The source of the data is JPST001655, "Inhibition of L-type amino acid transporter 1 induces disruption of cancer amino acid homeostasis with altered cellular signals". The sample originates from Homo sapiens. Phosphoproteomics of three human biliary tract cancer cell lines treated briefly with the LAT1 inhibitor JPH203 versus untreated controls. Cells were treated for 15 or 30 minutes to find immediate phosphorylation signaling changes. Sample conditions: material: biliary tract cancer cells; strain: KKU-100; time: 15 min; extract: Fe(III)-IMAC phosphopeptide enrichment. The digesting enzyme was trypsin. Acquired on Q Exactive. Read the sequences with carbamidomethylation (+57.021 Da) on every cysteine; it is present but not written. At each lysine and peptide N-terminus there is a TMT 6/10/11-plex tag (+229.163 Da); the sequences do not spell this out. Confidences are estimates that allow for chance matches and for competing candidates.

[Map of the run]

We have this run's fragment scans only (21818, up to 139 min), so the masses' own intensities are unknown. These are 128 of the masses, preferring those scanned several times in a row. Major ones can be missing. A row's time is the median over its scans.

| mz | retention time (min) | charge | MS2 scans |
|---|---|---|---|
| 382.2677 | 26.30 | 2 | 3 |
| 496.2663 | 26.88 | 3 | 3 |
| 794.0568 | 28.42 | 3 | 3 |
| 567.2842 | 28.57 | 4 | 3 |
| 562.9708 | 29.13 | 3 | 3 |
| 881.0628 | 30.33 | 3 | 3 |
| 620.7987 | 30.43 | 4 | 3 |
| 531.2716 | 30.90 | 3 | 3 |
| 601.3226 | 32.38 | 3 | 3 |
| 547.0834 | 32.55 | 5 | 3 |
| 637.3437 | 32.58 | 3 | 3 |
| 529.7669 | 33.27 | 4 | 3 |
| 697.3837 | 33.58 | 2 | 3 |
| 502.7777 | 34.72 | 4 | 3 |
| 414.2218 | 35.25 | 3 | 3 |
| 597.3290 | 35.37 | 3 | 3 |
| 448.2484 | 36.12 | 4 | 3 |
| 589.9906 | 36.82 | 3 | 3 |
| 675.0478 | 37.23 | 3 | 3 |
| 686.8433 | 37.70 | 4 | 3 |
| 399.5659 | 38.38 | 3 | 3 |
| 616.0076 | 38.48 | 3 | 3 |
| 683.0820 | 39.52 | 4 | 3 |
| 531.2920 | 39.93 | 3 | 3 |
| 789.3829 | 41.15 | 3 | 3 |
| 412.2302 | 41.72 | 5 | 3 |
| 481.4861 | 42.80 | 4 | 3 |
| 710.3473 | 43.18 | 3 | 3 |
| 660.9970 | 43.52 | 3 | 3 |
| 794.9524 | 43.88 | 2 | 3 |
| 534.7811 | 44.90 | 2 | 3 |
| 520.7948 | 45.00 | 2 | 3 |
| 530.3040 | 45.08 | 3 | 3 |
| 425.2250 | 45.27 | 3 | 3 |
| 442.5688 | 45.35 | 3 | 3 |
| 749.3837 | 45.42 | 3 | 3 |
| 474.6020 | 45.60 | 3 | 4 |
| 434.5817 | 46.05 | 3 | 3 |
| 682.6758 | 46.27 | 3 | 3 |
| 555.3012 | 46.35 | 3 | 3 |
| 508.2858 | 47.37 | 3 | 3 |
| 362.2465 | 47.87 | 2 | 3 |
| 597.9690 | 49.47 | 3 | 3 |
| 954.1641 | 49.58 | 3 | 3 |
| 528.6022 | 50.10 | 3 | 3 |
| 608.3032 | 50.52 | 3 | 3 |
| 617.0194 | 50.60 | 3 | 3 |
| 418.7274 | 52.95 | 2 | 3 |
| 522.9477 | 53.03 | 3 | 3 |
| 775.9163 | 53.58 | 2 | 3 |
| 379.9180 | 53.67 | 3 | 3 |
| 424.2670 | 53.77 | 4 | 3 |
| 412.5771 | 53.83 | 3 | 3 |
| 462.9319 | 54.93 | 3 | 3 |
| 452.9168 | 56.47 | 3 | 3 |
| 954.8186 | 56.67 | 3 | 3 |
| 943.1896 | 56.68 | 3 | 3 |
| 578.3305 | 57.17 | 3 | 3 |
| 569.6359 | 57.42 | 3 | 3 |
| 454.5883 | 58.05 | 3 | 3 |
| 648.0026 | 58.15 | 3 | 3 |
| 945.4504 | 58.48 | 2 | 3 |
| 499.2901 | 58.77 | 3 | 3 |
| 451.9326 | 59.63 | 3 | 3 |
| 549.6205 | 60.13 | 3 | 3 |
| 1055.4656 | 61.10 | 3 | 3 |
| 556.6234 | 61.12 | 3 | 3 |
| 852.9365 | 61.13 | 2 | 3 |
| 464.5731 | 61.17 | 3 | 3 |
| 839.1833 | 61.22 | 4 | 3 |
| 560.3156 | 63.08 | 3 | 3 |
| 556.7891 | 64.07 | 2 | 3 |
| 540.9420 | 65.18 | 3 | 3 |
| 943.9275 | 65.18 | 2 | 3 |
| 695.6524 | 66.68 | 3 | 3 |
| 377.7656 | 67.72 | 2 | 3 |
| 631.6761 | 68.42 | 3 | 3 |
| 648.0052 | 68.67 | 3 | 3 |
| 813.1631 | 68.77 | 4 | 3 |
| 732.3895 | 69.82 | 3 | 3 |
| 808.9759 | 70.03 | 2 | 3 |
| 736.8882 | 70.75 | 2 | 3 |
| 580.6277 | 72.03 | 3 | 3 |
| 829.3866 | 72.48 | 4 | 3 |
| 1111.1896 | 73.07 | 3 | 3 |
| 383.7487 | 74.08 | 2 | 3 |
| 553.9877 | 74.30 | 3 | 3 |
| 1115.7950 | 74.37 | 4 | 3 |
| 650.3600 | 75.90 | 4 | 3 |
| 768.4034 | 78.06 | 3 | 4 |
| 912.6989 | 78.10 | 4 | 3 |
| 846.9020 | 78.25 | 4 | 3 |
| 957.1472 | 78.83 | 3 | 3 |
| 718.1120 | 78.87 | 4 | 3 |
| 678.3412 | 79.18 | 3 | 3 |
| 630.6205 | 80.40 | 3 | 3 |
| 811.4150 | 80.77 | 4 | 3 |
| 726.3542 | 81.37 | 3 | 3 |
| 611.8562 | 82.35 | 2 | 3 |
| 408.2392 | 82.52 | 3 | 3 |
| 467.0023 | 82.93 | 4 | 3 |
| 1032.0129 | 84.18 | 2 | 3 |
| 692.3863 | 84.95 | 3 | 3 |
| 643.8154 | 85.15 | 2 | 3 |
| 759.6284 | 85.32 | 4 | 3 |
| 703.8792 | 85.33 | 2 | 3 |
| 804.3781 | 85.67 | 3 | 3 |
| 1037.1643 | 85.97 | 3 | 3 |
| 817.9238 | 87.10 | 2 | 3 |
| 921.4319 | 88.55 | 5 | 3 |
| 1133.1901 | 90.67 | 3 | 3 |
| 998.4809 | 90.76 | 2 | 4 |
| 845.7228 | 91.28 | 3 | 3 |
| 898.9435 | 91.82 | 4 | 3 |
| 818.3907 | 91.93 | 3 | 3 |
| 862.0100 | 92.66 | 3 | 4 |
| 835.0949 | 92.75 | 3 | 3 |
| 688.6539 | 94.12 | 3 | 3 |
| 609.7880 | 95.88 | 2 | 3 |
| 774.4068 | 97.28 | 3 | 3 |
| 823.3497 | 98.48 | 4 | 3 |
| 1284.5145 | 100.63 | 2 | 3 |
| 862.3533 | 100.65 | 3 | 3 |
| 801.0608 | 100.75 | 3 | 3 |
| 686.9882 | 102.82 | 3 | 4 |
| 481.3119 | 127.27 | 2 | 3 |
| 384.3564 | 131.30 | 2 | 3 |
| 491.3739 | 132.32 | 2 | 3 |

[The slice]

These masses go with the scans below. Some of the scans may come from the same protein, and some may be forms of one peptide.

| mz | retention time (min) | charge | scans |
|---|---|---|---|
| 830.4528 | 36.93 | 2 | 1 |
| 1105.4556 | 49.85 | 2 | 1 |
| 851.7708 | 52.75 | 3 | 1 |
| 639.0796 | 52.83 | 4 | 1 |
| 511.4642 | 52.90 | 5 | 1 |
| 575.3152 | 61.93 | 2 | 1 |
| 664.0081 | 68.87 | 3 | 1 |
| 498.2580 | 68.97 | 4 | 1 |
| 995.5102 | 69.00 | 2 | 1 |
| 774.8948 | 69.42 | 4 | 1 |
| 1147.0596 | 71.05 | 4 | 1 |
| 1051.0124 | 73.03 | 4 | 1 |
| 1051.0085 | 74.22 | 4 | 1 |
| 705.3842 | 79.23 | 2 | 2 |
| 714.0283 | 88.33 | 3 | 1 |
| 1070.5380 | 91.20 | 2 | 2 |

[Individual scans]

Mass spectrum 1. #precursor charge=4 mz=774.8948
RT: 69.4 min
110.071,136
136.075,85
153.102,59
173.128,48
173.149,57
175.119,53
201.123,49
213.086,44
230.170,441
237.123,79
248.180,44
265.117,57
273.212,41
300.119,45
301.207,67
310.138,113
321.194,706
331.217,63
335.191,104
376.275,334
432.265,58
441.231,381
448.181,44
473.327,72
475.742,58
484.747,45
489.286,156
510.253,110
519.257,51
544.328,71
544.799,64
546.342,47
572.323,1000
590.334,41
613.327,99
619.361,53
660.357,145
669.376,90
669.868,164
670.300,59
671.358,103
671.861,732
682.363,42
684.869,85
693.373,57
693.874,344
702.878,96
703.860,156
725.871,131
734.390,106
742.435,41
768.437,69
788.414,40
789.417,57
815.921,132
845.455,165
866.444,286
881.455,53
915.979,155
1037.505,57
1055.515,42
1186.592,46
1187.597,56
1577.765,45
ID: unassigned

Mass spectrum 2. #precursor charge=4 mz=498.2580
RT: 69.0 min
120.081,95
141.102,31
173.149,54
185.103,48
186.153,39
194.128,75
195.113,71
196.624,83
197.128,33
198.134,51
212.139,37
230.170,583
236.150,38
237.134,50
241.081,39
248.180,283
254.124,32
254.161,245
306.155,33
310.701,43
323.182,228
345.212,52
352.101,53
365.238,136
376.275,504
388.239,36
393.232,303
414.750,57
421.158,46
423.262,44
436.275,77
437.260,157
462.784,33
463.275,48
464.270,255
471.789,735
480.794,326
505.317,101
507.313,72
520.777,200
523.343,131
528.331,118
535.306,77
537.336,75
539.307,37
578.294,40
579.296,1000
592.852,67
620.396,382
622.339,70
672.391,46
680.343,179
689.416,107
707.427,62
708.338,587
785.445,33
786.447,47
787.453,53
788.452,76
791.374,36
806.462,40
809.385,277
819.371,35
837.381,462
ID: YADEEIPRS[Phospho]PFK
Chance of being right: 0.99
Other candidates: none found
Source protein: Filamin-B (FLNB, O75369)
Marked peaks:
376.28  y1
523.34  y2
620.40  y3
310.70  y3++
520.78  y6++
393.23  b1
464.27  b2
579.30  b3
708.34  b4
837.38  b5
689.42  y4-H3PO4
345.21  y4-H3PO4++
423.26  y5-H3PO4++
471.79  y6-H3PO4++
528.33  y7-H3PO4++
592.85  y8-H3PO4++
819.37  b5-H2O
365.24  a1
436.28  a2
680.34  a4
809.39  a5
254.16  int PR
421.16  int PRS[Phospho]
120.08  imm F
230.17  intact tag

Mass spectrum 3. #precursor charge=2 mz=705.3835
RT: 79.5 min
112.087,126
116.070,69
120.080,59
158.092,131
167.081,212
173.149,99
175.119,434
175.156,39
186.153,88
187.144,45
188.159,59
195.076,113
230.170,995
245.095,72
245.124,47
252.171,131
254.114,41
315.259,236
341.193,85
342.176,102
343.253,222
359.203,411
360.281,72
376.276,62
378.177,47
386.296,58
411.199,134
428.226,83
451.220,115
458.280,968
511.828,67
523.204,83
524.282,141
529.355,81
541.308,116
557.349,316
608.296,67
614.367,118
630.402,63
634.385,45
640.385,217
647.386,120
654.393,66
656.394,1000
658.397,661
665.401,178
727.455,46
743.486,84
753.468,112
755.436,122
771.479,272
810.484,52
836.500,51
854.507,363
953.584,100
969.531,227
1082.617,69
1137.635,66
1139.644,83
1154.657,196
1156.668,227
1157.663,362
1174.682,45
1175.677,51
ID: LDVTILS[Phospho]PSR
Chance of being right: 0.99
Other candidates: none found
Source protein: Filamin-B (FLNB, O75369)
Marked peaks:
175.12  y1
359.20  y3
343.25  b1
458.28  b2
557.35  b3
658.40  b4
771.48  b5
158.09  y1-NH3
245.12  y2-NH3
341.19  y3-H2O
342.18  y3-NH3
428.23  y4-H3PO4
541.31  y5-H3PO4
654.39  y6-H3PO4
755.44  y7-H3PO4
854.51  y8-H3PO4
969.53  y9-H3PO4
640.39  b4-H2O
753.47  b5-H2O
953.58  b7-H3PO4
315.26  a1
529.36  a3
630.40  a4
743.49  a5
656.39  precursor-H3PO4++
112.09  imm R-NH3
230.17  intact tag

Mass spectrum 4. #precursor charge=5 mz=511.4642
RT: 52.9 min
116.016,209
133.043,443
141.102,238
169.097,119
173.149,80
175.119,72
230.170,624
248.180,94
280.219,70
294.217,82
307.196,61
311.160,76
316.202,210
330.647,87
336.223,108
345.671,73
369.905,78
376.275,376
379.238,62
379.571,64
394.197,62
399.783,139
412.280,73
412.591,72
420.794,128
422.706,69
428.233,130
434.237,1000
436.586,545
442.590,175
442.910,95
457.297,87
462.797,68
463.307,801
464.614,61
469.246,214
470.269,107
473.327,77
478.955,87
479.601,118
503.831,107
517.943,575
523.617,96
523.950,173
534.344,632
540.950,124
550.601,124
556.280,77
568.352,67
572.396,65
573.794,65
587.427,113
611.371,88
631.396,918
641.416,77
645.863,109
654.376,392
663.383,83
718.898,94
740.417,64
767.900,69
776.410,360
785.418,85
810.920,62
ID: KPRPS[Phospho]EGDEDCLPASK
Chance of being right: 0.99
Other candidates: none found
Source protein: Ribonuclease P protein subunit p30 (RPP30, P78346)
Marked peaks:
376.28  y1
463.31  y2
534.34  y3
631.40  y4
316.20  y4++
587.43  b1
294.22  b1++
420.79  b3++
469.25  b8+++
550.60  b10+++
307.20  y4-H2O++
412.28  b3-NH3++
503.83  b5-H3PO4++
568.35  b6-H3PO4++
654.38  b8-H3PO4++
718.90  b9-H3PO4++
776.41  b10-H3PO4++
141.10  int PA-CO
169.10  int PA
133.04  imm C(cam)
230.17  intact tag

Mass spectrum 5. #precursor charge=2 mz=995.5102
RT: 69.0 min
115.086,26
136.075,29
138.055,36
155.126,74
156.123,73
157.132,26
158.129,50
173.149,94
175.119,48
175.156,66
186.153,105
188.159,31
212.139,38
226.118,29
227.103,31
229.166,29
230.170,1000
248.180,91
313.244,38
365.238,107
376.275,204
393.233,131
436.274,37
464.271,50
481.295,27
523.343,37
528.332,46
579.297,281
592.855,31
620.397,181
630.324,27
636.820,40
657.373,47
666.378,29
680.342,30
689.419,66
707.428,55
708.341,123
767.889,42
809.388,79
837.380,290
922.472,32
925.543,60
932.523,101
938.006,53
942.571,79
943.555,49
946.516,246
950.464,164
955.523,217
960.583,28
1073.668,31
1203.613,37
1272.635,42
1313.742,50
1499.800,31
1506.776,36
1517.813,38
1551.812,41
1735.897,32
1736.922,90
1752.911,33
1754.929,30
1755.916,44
The same neutral mass as scan 2, at another charge and at about the same time. Shared peaks include that scan's b1, b2, b3, b4, b5, y1, y2 and y3.
ID: YADEEIPRS[Phospho]PFK
Chance of being right: 0.99
Other candidates: none found
Source protein: Filamin-B (FLNB, O75369)
Marked peaks:
376.28  y1
523.34  y2
620.40  y3
393.23  b1
464.27  b2
579.30  b3
708.34  b4
837.38  b5
950.46  b6
1203.61  b8
689.42  y4-H3PO4
942.57  y6-H3PO4
528.33  y7-H3PO4++
592.86  y8-H3PO4++
1313.74  y9-H3PO4
657.37  y9-H3PO4++
1499.80  y11-H3PO4
1272.64  b9-H3PO4
636.82  b9-H3PO4++
365.24  a1
436.27  a2
680.34  a4
809.39  a5
922.47  a6
946.52  precursor-H3PO4++
136.08  imm Y
230.17  intact tag

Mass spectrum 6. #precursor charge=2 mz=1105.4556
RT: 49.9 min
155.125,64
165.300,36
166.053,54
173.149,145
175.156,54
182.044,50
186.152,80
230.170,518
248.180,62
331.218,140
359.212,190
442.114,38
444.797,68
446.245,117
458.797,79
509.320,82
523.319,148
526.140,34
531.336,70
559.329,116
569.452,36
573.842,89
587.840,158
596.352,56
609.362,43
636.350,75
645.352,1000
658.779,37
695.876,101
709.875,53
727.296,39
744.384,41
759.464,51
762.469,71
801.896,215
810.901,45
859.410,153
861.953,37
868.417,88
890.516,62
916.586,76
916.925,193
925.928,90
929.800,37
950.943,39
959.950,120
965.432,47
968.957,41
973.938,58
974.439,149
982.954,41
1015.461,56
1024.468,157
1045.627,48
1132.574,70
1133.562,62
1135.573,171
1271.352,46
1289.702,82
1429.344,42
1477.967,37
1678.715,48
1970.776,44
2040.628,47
ID: ESLKEEDES[Phospho]DDDNM[Oxidation]
Chance of being right: 0.99
Other candidates: none found
Source protein: Proteasome subunit alpha type-3 (PSMA3, P25788)
Marked peaks:
166.05  y1
359.21  b1
446.25  b2
559.33  b3
916.59  b4
1045.63  b5
1289.70  b7
645.35  b7++
709.88  b8++
636.35  b7-H2O++
744.38  b9-H3PO4++
801.90  b10-H3PO4++
859.41  b11-H3PO4++
916.93  b12-H3PO4++
973.94  b13-H3PO4++
331.22  a1
531.34  a3
230.17  intact tag

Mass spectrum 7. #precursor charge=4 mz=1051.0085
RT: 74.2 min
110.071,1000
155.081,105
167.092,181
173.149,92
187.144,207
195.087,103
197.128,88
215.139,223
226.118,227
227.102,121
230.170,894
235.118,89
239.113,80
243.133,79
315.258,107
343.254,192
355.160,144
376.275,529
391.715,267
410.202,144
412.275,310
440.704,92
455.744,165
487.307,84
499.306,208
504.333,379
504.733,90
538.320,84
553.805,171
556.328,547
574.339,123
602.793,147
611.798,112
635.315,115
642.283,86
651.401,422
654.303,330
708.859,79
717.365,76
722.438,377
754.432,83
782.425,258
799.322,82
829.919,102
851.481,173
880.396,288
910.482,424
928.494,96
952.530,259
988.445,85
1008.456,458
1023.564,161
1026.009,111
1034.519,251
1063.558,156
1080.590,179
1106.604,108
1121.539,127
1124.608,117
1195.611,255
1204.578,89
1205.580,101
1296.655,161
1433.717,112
ID: LS[Phospho]SGPEQITLEASSTEGHPGAPSPQHTDQTEAFQK
Chance of being right: 0.85
Other candidates: LSS[Phospho]GPEQITLEASSTEGHPGAPSPQHTDQTEAFQK (0.15)
Source protein: Pyridoxal-dependent decarboxylase domain-containing protein 1 (PDXDC1, Q6P996)
Marked peaks for the leading candidate:
376.28  y1
504.33  y2
651.40  y3
722.44  y4
851.48  y5
952.53  y6
1080.59  y7
1195.61  y8
1296.66  y9
1433.72  y10
717.37  y10++
829.92  y12++
1034.52  y17++
343.25  b1
654.30  b4
880.40  b6
1008.46  b7
1121.54  b8
487.31  y2-NH3
1063.56  y7-NH3
1026.01  y17-NH3++
412.28  b2-H3PO4
499.31  b3-H3PO4
556.33  b4-H3PO4
782.43  b6-H3PO4
910.48  b7-H3PO4
1023.56  b8-H3PO4
1124.61  b9-H3PO4
1204.58  b9-H2O
315.26  a1
155.08  int GP
167.09  int GH-CO
187.14  int IT-CO
195.09  int GH
197.13  int IT-H2O
215.14  int IT
226.12  int PQ
227.10  int PE
235.12  int HP
239.11  int HT
243.13  int LE
355.16  int PEQ
410.20  int PSPQ
110.07  imm H
230.17  intact tag
1205.58  b9-H2O 13C

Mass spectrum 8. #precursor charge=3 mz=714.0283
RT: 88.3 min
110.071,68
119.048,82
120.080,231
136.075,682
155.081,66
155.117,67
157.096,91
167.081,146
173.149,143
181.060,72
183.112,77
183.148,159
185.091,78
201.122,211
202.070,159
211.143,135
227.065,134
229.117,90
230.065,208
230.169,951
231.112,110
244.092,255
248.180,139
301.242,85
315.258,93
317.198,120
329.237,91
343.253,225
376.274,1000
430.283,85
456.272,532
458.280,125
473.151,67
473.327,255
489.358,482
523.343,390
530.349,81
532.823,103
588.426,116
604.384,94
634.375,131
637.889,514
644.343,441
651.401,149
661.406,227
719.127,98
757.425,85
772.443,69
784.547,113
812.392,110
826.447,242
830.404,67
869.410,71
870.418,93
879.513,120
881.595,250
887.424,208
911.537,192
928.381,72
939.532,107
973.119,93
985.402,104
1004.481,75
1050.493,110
ID: LSS[Phospho]TDDGYIDLQFK
Chance of being right: 0.60
Other candidates: LSST[Phospho]DDGYIDLQFK (0.35)
Source protein: Transmembrane protein 230 (TMEM230, Q96A57)
Marked peaks for the leading candidate:
376.27  y1
523.34  y2
651.40  y3
879.51  y5
343.25  b1
430.28  b2
928.38  b6
985.40  b7
634.38  y3-NH3
830.40  b6-H3PO4
887.42  b7-H3PO4
1050.49  b8-H3PO4
315.26  a1
120.08  imm F
136.08  imm Y
230.17  intact tag

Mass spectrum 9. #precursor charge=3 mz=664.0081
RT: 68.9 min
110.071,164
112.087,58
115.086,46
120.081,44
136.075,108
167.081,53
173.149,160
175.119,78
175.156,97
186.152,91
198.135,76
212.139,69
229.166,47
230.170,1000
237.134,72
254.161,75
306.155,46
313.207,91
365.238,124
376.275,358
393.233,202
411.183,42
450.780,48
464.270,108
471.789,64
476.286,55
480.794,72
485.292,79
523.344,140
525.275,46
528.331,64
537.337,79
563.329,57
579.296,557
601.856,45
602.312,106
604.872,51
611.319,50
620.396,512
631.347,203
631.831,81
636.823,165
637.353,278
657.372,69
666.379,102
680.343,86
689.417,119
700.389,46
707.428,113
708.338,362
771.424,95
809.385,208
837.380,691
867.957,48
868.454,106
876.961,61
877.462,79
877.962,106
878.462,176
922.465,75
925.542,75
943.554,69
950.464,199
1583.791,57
The same neutral mass as scan 2, in a different charge state and at about the same time. Recurring here: scan 2's b1, b2, b3, b4, b5, y1, y2 and y3.
ID: YADEEIPRS[Phospho]PFK
Chance of being right: 0.99
Other candidates: none found
Source protein: Filamin-B (FLNB, O75369)
Marked peaks:
376.28  y1
523.34  y2
620.40  y3
393.23  b1
464.27  b2
579.30  b3
708.34  b4
837.38  b5
950.46  b6
602.31  b8++
689.42  y4-H3PO4
471.79  y6-H3PO4++
528.33  y7-H3PO4++
657.37  y9-H3PO4++
636.82  b9-H3PO4++
365.24  a1
680.34  a4
809.39  a5
922.47  a6
631.35  precursor-H3PO4+++
254.16  int PR
112.09  imm R-NH3
120.08  imm F
136.08  imm Y
230.17  intact tag

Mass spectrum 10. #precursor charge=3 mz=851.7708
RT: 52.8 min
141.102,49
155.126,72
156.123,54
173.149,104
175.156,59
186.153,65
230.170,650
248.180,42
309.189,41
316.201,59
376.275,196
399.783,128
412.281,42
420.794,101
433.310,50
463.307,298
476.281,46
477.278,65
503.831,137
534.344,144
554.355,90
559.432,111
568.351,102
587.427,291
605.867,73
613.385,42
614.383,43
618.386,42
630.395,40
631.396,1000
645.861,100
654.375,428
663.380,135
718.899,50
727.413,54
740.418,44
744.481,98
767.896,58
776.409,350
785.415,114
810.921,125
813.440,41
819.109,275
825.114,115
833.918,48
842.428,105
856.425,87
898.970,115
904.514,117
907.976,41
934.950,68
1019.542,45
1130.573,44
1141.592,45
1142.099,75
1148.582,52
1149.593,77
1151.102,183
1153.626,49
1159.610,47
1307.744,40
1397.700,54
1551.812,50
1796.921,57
Same neutral mass as scan 4, in a different charge state and at about the same time. Shared peaks include scan 4's b1, b3++, y1, y2, y3, y4 and y4++.
ID: KPRPS[Phospho]EGDEDCLPASK
Chance of being right: 0.99
Other candidates: none found
Source protein: Ribonuclease P protein subunit p30 (RPP30, P78346)
Marked peaks:
376.28  y1
463.31  y2
534.34  y3
631.40  y4
316.20  y4++
744.48  y5
904.51  y6
1019.54  y7
1148.58  y8
587.43  b1
420.79  b3++
613.39  y4-H2O
1130.57  y8-H2O
934.95  y15-H3PO4++
412.28  b3-NH3++
503.83  b5-H3PO4++
568.35  b6-H3PO4++
1307.74  b8-H3PO4
654.38  b8-H3PO4++
718.90  b9-H3PO4++
1551.81  b10-H3PO4
776.41  b10-H3PO4++
856.43  b11-H3PO4++
559.43  a1
819.11  precursor-H3PO4+++
230.17  intact tag

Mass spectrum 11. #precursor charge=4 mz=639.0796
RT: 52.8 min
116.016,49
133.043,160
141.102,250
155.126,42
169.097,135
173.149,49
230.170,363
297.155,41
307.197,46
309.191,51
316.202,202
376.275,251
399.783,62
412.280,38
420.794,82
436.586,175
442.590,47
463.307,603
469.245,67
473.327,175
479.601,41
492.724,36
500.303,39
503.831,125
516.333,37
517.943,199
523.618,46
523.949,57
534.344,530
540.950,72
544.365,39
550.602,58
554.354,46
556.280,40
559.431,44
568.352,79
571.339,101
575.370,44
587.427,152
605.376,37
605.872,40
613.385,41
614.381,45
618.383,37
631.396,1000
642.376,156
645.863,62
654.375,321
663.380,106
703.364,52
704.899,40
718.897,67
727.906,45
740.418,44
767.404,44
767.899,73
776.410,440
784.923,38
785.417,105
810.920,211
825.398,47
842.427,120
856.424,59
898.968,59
The same neutral mass as scan 10, in a different charge state and at about the same time. Shared peaks include that scan's b1, b3++, y1, y2, y3, y4 and y4++.
ID: KPRPS[Phospho]EGDEDCLPASK
Chance of being right: 0.99
Other candidates: none found
Source protein: Ribonuclease P protein subunit p30 (RPP30, P78346)
Marked peaks:
376.28  y1
463.31  y2
534.34  y3
631.40  y4
316.20  y4++
587.43  b1
420.79  b3++
703.36  b8++
469.25  b8+++
825.40  b10++
550.60  b10+++
516.33  y3-H2O
613.39  y4-H2O
307.20  y4-H2O++
412.28  b3-NH3++
503.83  b5-H3PO4++
568.35  b6-H3PO4++
654.38  b8-H3PO4++
718.90  b9-H3PO4++
776.41  b10-H3PO4++
856.42  b11-H3PO4++
559.43  a1
141.10  int PA-CO
169.10  int PA
133.04  imm C(cam)
230.17  intact tag

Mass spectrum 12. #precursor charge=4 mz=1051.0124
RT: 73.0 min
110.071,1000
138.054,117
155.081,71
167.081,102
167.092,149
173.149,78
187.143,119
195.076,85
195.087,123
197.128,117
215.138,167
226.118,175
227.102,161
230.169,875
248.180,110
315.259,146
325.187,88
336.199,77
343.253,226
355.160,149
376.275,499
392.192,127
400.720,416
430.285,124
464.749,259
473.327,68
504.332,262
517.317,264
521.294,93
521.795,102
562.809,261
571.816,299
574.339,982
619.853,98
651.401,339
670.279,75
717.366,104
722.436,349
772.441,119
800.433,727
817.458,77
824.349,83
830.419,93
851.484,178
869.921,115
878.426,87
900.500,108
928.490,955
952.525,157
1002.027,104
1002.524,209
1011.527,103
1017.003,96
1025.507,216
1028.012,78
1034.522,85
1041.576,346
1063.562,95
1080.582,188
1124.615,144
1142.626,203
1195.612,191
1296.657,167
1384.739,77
The same precursor as scan 7. A modification may sit on another residue here, which would move the fragments between the two sites. Shared peaks include scan 7's y3, y4, y5, y6, y7, y8, y9 and y10++.
ID: LSSGPEQITLEASSTEGHPGAPS[Phospho]PQHTDQTEAFQK
Chance of being right: 0.55
Other candidates: LSSGPEQITLEAS[Phospho]STEGHPGAPSPQHTDQTEAFQK (0.20); LSSGPEQITLEASS[Phospho]TEGHPGAPSPQHTDQTEAFQK (0.15); LSSGPEQITLEASST[Phospho]EGHPGAPSPQHTDQTEAFQK (0.10)
Source protein: Pyridoxal-dependent decarboxylase domain-containing protein 1 (PDXDC1, Q6P996)
Marked peaks for the leading candidate:
376.28  y1
504.33  y2
651.40  y3
722.44  y4
851.48  y5
952.53  y6
1080.58  y7
1195.61  y8
1296.66  y9
717.37  y10++
343.25  b1
430.29  b2
517.32  b3
574.34  b4
800.43  b6
928.49  b7
1041.58  b8
1142.63  b9
1384.74  b11
1063.56  y7-NH3
1025.51  y17-H3PO4++
1124.62  b9-H2O
315.26  a1
772.44  a6
900.50  a7
155.08  int GP
167.09  int GH-CO
187.14  int IT-CO
195.09  int GH
197.13  int IT-H2O
215.14  int IT
226.12  int PQ
227.10  int PE
355.16  int PEQ
110.07  imm H
230.17  intact tag

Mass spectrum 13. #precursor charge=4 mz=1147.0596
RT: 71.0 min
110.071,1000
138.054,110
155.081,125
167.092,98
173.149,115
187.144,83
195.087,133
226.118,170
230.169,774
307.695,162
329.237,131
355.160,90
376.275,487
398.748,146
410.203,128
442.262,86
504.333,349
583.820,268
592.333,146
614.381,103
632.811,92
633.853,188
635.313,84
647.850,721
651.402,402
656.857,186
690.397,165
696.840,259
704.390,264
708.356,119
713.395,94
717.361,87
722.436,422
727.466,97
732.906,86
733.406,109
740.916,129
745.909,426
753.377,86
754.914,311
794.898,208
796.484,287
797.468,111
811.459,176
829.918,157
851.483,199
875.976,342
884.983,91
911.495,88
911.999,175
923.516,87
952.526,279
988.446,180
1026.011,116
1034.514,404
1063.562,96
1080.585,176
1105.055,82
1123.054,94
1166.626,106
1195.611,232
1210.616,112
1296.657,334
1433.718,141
Against scan 7, this peptide measures about 384.20 Da heavier. Shared peaks include that scan's y6, y7, y8, y9, y10, y10++, y12++ and y17++. Moved by the same mass: that scan's b1 to 727.47 (b4 here).
ID: VERLS[Phospho]SGPEQITLEASSTEGHPGAPSPQHTDQTEAFQK
Chance of being right: 0.65
Other candidates: VERLSS[Phospho]GPEQITLEASSTEGHPGAPSPQHTDQTEAFQK (0.35)
Source protein: Pyridoxal-dependent decarboxylase domain-containing protein 1 (PDXDC1, Q6P996)
Marked peaks for the leading candidate:
376.28  y1
504.33  y2
651.40  y3
722.44  y4
851.48  y5
952.53  y6
1080.59  y7
1195.61  y8
1296.66  y9
1433.72  y10
717.36  y10++
829.92  y12++
1034.51  y17++
329.24  b1
614.38  b3
307.70  b3++
727.47  b4
632.81  b9++
696.84  b10++
753.38  b11++
1063.56  y7-NH3
708.36  y10-H2O++
1026.01  y17-NH3++
796.48  b5-H3PO4
398.75  b5-H3PO4++
442.26  b6-H3PO4++
1166.63  b9-H3PO4
583.82  b9-H3PO4++
647.85  b10-H3PO4++
704.39  b11-H3PO4++
754.91  b12-H3PO4++
794.90  b12-H2O++
811.46  b13-H3PO4++
875.98  b14-H3PO4++
911.50  b15-H3PO4++
1210.62  b21-H3PO4++
155.08  int GP
167.09  int GH-CO
195.09  int GH
226.12  int PQ
355.16  int PEQ
410.20  int PSPQ
110.07  imm H
230.17  intact tag
912.00  b15-H3PO4++ 13C

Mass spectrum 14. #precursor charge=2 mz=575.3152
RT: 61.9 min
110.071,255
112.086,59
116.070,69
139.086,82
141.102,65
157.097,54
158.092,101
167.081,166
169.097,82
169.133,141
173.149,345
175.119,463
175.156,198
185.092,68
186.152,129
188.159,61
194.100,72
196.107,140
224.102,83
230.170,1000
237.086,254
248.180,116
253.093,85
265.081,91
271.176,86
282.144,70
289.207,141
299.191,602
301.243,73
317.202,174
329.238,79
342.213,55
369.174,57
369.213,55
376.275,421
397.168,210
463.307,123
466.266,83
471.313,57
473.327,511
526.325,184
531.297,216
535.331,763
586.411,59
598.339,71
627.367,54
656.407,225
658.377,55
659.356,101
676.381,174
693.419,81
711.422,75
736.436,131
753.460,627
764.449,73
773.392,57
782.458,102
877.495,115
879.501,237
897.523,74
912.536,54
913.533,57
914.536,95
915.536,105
ID: S[Phospho]PPSLALR
Chance of being right: 0.99
Other candidates: none found
Source protein: Rho guanine nucleotide exchange factor 11 (ARHGEF11, O15085)
Marked peaks:
175.12  y1
656.41  y6
753.46  y7
397.17  b1
158.09  y1-NH3
271.18  y2-NH3
342.21  y3-NH3
736.44  y7-NH3
693.42  b5-H3PO4
773.39  b5-H2O
764.45  b6-H3PO4
369.17  a1
526.33  precursor-H3PO4++
282.14  int PPS
369.21  int PSLA
466.27  int PPSLA
112.09  imm R-NH3
230.17  intact tag

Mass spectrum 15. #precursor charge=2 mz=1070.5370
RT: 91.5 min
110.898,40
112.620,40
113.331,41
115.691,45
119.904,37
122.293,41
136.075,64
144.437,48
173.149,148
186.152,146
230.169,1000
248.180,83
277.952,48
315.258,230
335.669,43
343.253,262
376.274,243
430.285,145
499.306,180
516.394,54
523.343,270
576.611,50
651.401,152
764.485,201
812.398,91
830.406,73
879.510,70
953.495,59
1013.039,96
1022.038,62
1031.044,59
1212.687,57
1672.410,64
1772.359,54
ID: LSS[Phospho]TDDGYIDLQFK
Chance of being right: 0.70
Other candidates: LSST[Phospho]DDGYIDLQFK (0.30)
Source protein: Transmembrane protein 230 (TMEM230, Q96A57)
Marked peaks for the leading candidate:
376.27  y1
523.34  y2
651.40  y3
764.49  y4
879.51  y5
1212.69  y8
343.25  b1
430.29  b2
499.31  b3-H3PO4
830.41  b6-H3PO4
315.26  a1
136.08  imm Y
230.17  intact tag

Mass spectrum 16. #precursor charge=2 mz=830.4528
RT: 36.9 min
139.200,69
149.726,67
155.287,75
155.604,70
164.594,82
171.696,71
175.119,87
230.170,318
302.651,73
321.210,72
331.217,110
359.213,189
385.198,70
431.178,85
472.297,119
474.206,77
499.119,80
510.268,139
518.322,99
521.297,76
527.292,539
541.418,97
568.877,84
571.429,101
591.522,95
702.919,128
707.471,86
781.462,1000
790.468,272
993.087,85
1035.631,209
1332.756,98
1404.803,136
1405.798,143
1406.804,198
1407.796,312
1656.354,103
ID: EIKHS[Phospho]PGPTR
Chance of being right: 0.90
Other candidates: none found
Source protein: Optineurin (OPTN, Q96CV9)
Marked peaks:
175.12  y1
527.29  y5
359.21  b1
472.30  b2
510.27  y5-NH3
1035.63  b5-H3PO4
518.32  b5-H3PO4++
331.22  a1
781.46  precursor-H3PO4++
230.17  intact tag

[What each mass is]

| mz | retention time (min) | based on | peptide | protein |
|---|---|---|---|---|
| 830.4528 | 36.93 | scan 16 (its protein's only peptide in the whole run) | EIKHS[Phospho]PGPTR | OPTN (rests on one peptide) |
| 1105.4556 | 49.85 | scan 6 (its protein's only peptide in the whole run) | ESLKEEDES[Phospho]DDDNM[Oxidation] | PSMA3 (rests on one peptide) |
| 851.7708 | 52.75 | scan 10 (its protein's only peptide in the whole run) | KPRPS[Phospho]EGDEDCLPASK | RPP30 (rests on one peptide) |
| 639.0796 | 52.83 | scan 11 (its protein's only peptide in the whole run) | KPRPS[Phospho]EGDEDCLPASK | RPP30 (rests on one peptide) |
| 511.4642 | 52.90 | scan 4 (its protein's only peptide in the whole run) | KPRPS[Phospho]EGDEDCLPASK | RPP30 (rests on one peptide) |
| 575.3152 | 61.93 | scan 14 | S[Phospho]PPSLALR | ARHGEF11 |
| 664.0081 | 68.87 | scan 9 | YADEEIPRS[Phospho]PFK | FLNB |
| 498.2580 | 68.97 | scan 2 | YADEEIPRS[Phospho]PFK | FLNB |
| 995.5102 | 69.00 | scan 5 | YADEEIPRS[Phospho]PFK | FLNB |
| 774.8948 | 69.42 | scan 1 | unlabelled | - |
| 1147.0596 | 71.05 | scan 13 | VERLS[Phospho]SGPEQITLEASSTEGHPGAPSPQHTDQTEAFQK (site uncertain) | PDXDC1 |
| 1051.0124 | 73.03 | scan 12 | LSSGPEQITLEASSTEGHPGAPS[Phospho]PQHTDQTEAFQK (site uncertain) | PDXDC1 |
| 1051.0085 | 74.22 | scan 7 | LS[Phospho]SGPEQITLEASSTEGHPGAPSPQHTDQTEAFQK (site uncertain) | PDXDC1 |
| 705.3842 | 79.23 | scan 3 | LDVTILS[Phospho]PSR | FLNB |
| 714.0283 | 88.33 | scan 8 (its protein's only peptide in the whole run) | LSS[Phospho]TDDGYIDLQFK (site uncertain) | TMEM230 (rests on one peptide) |
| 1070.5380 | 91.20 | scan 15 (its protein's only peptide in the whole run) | LSS[Phospho]TDDGYIDLQFK (site uncertain) | TMEM230 (rests on one peptide) |

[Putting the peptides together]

- Scans 2, 3, 5 and 9: 2 peptides of Filamin-B (FLNB, O75369). These scans cover residues 977-986 and 1497-1508 of its 2602 residues.
- Scans 7, 12 and 13: 2 peptides of Pyridoxal-dependent decarboxylase domain-containing protein 1 (PDXDC1, Q6P996). These scans cover residues 732-769 of its 788 residues.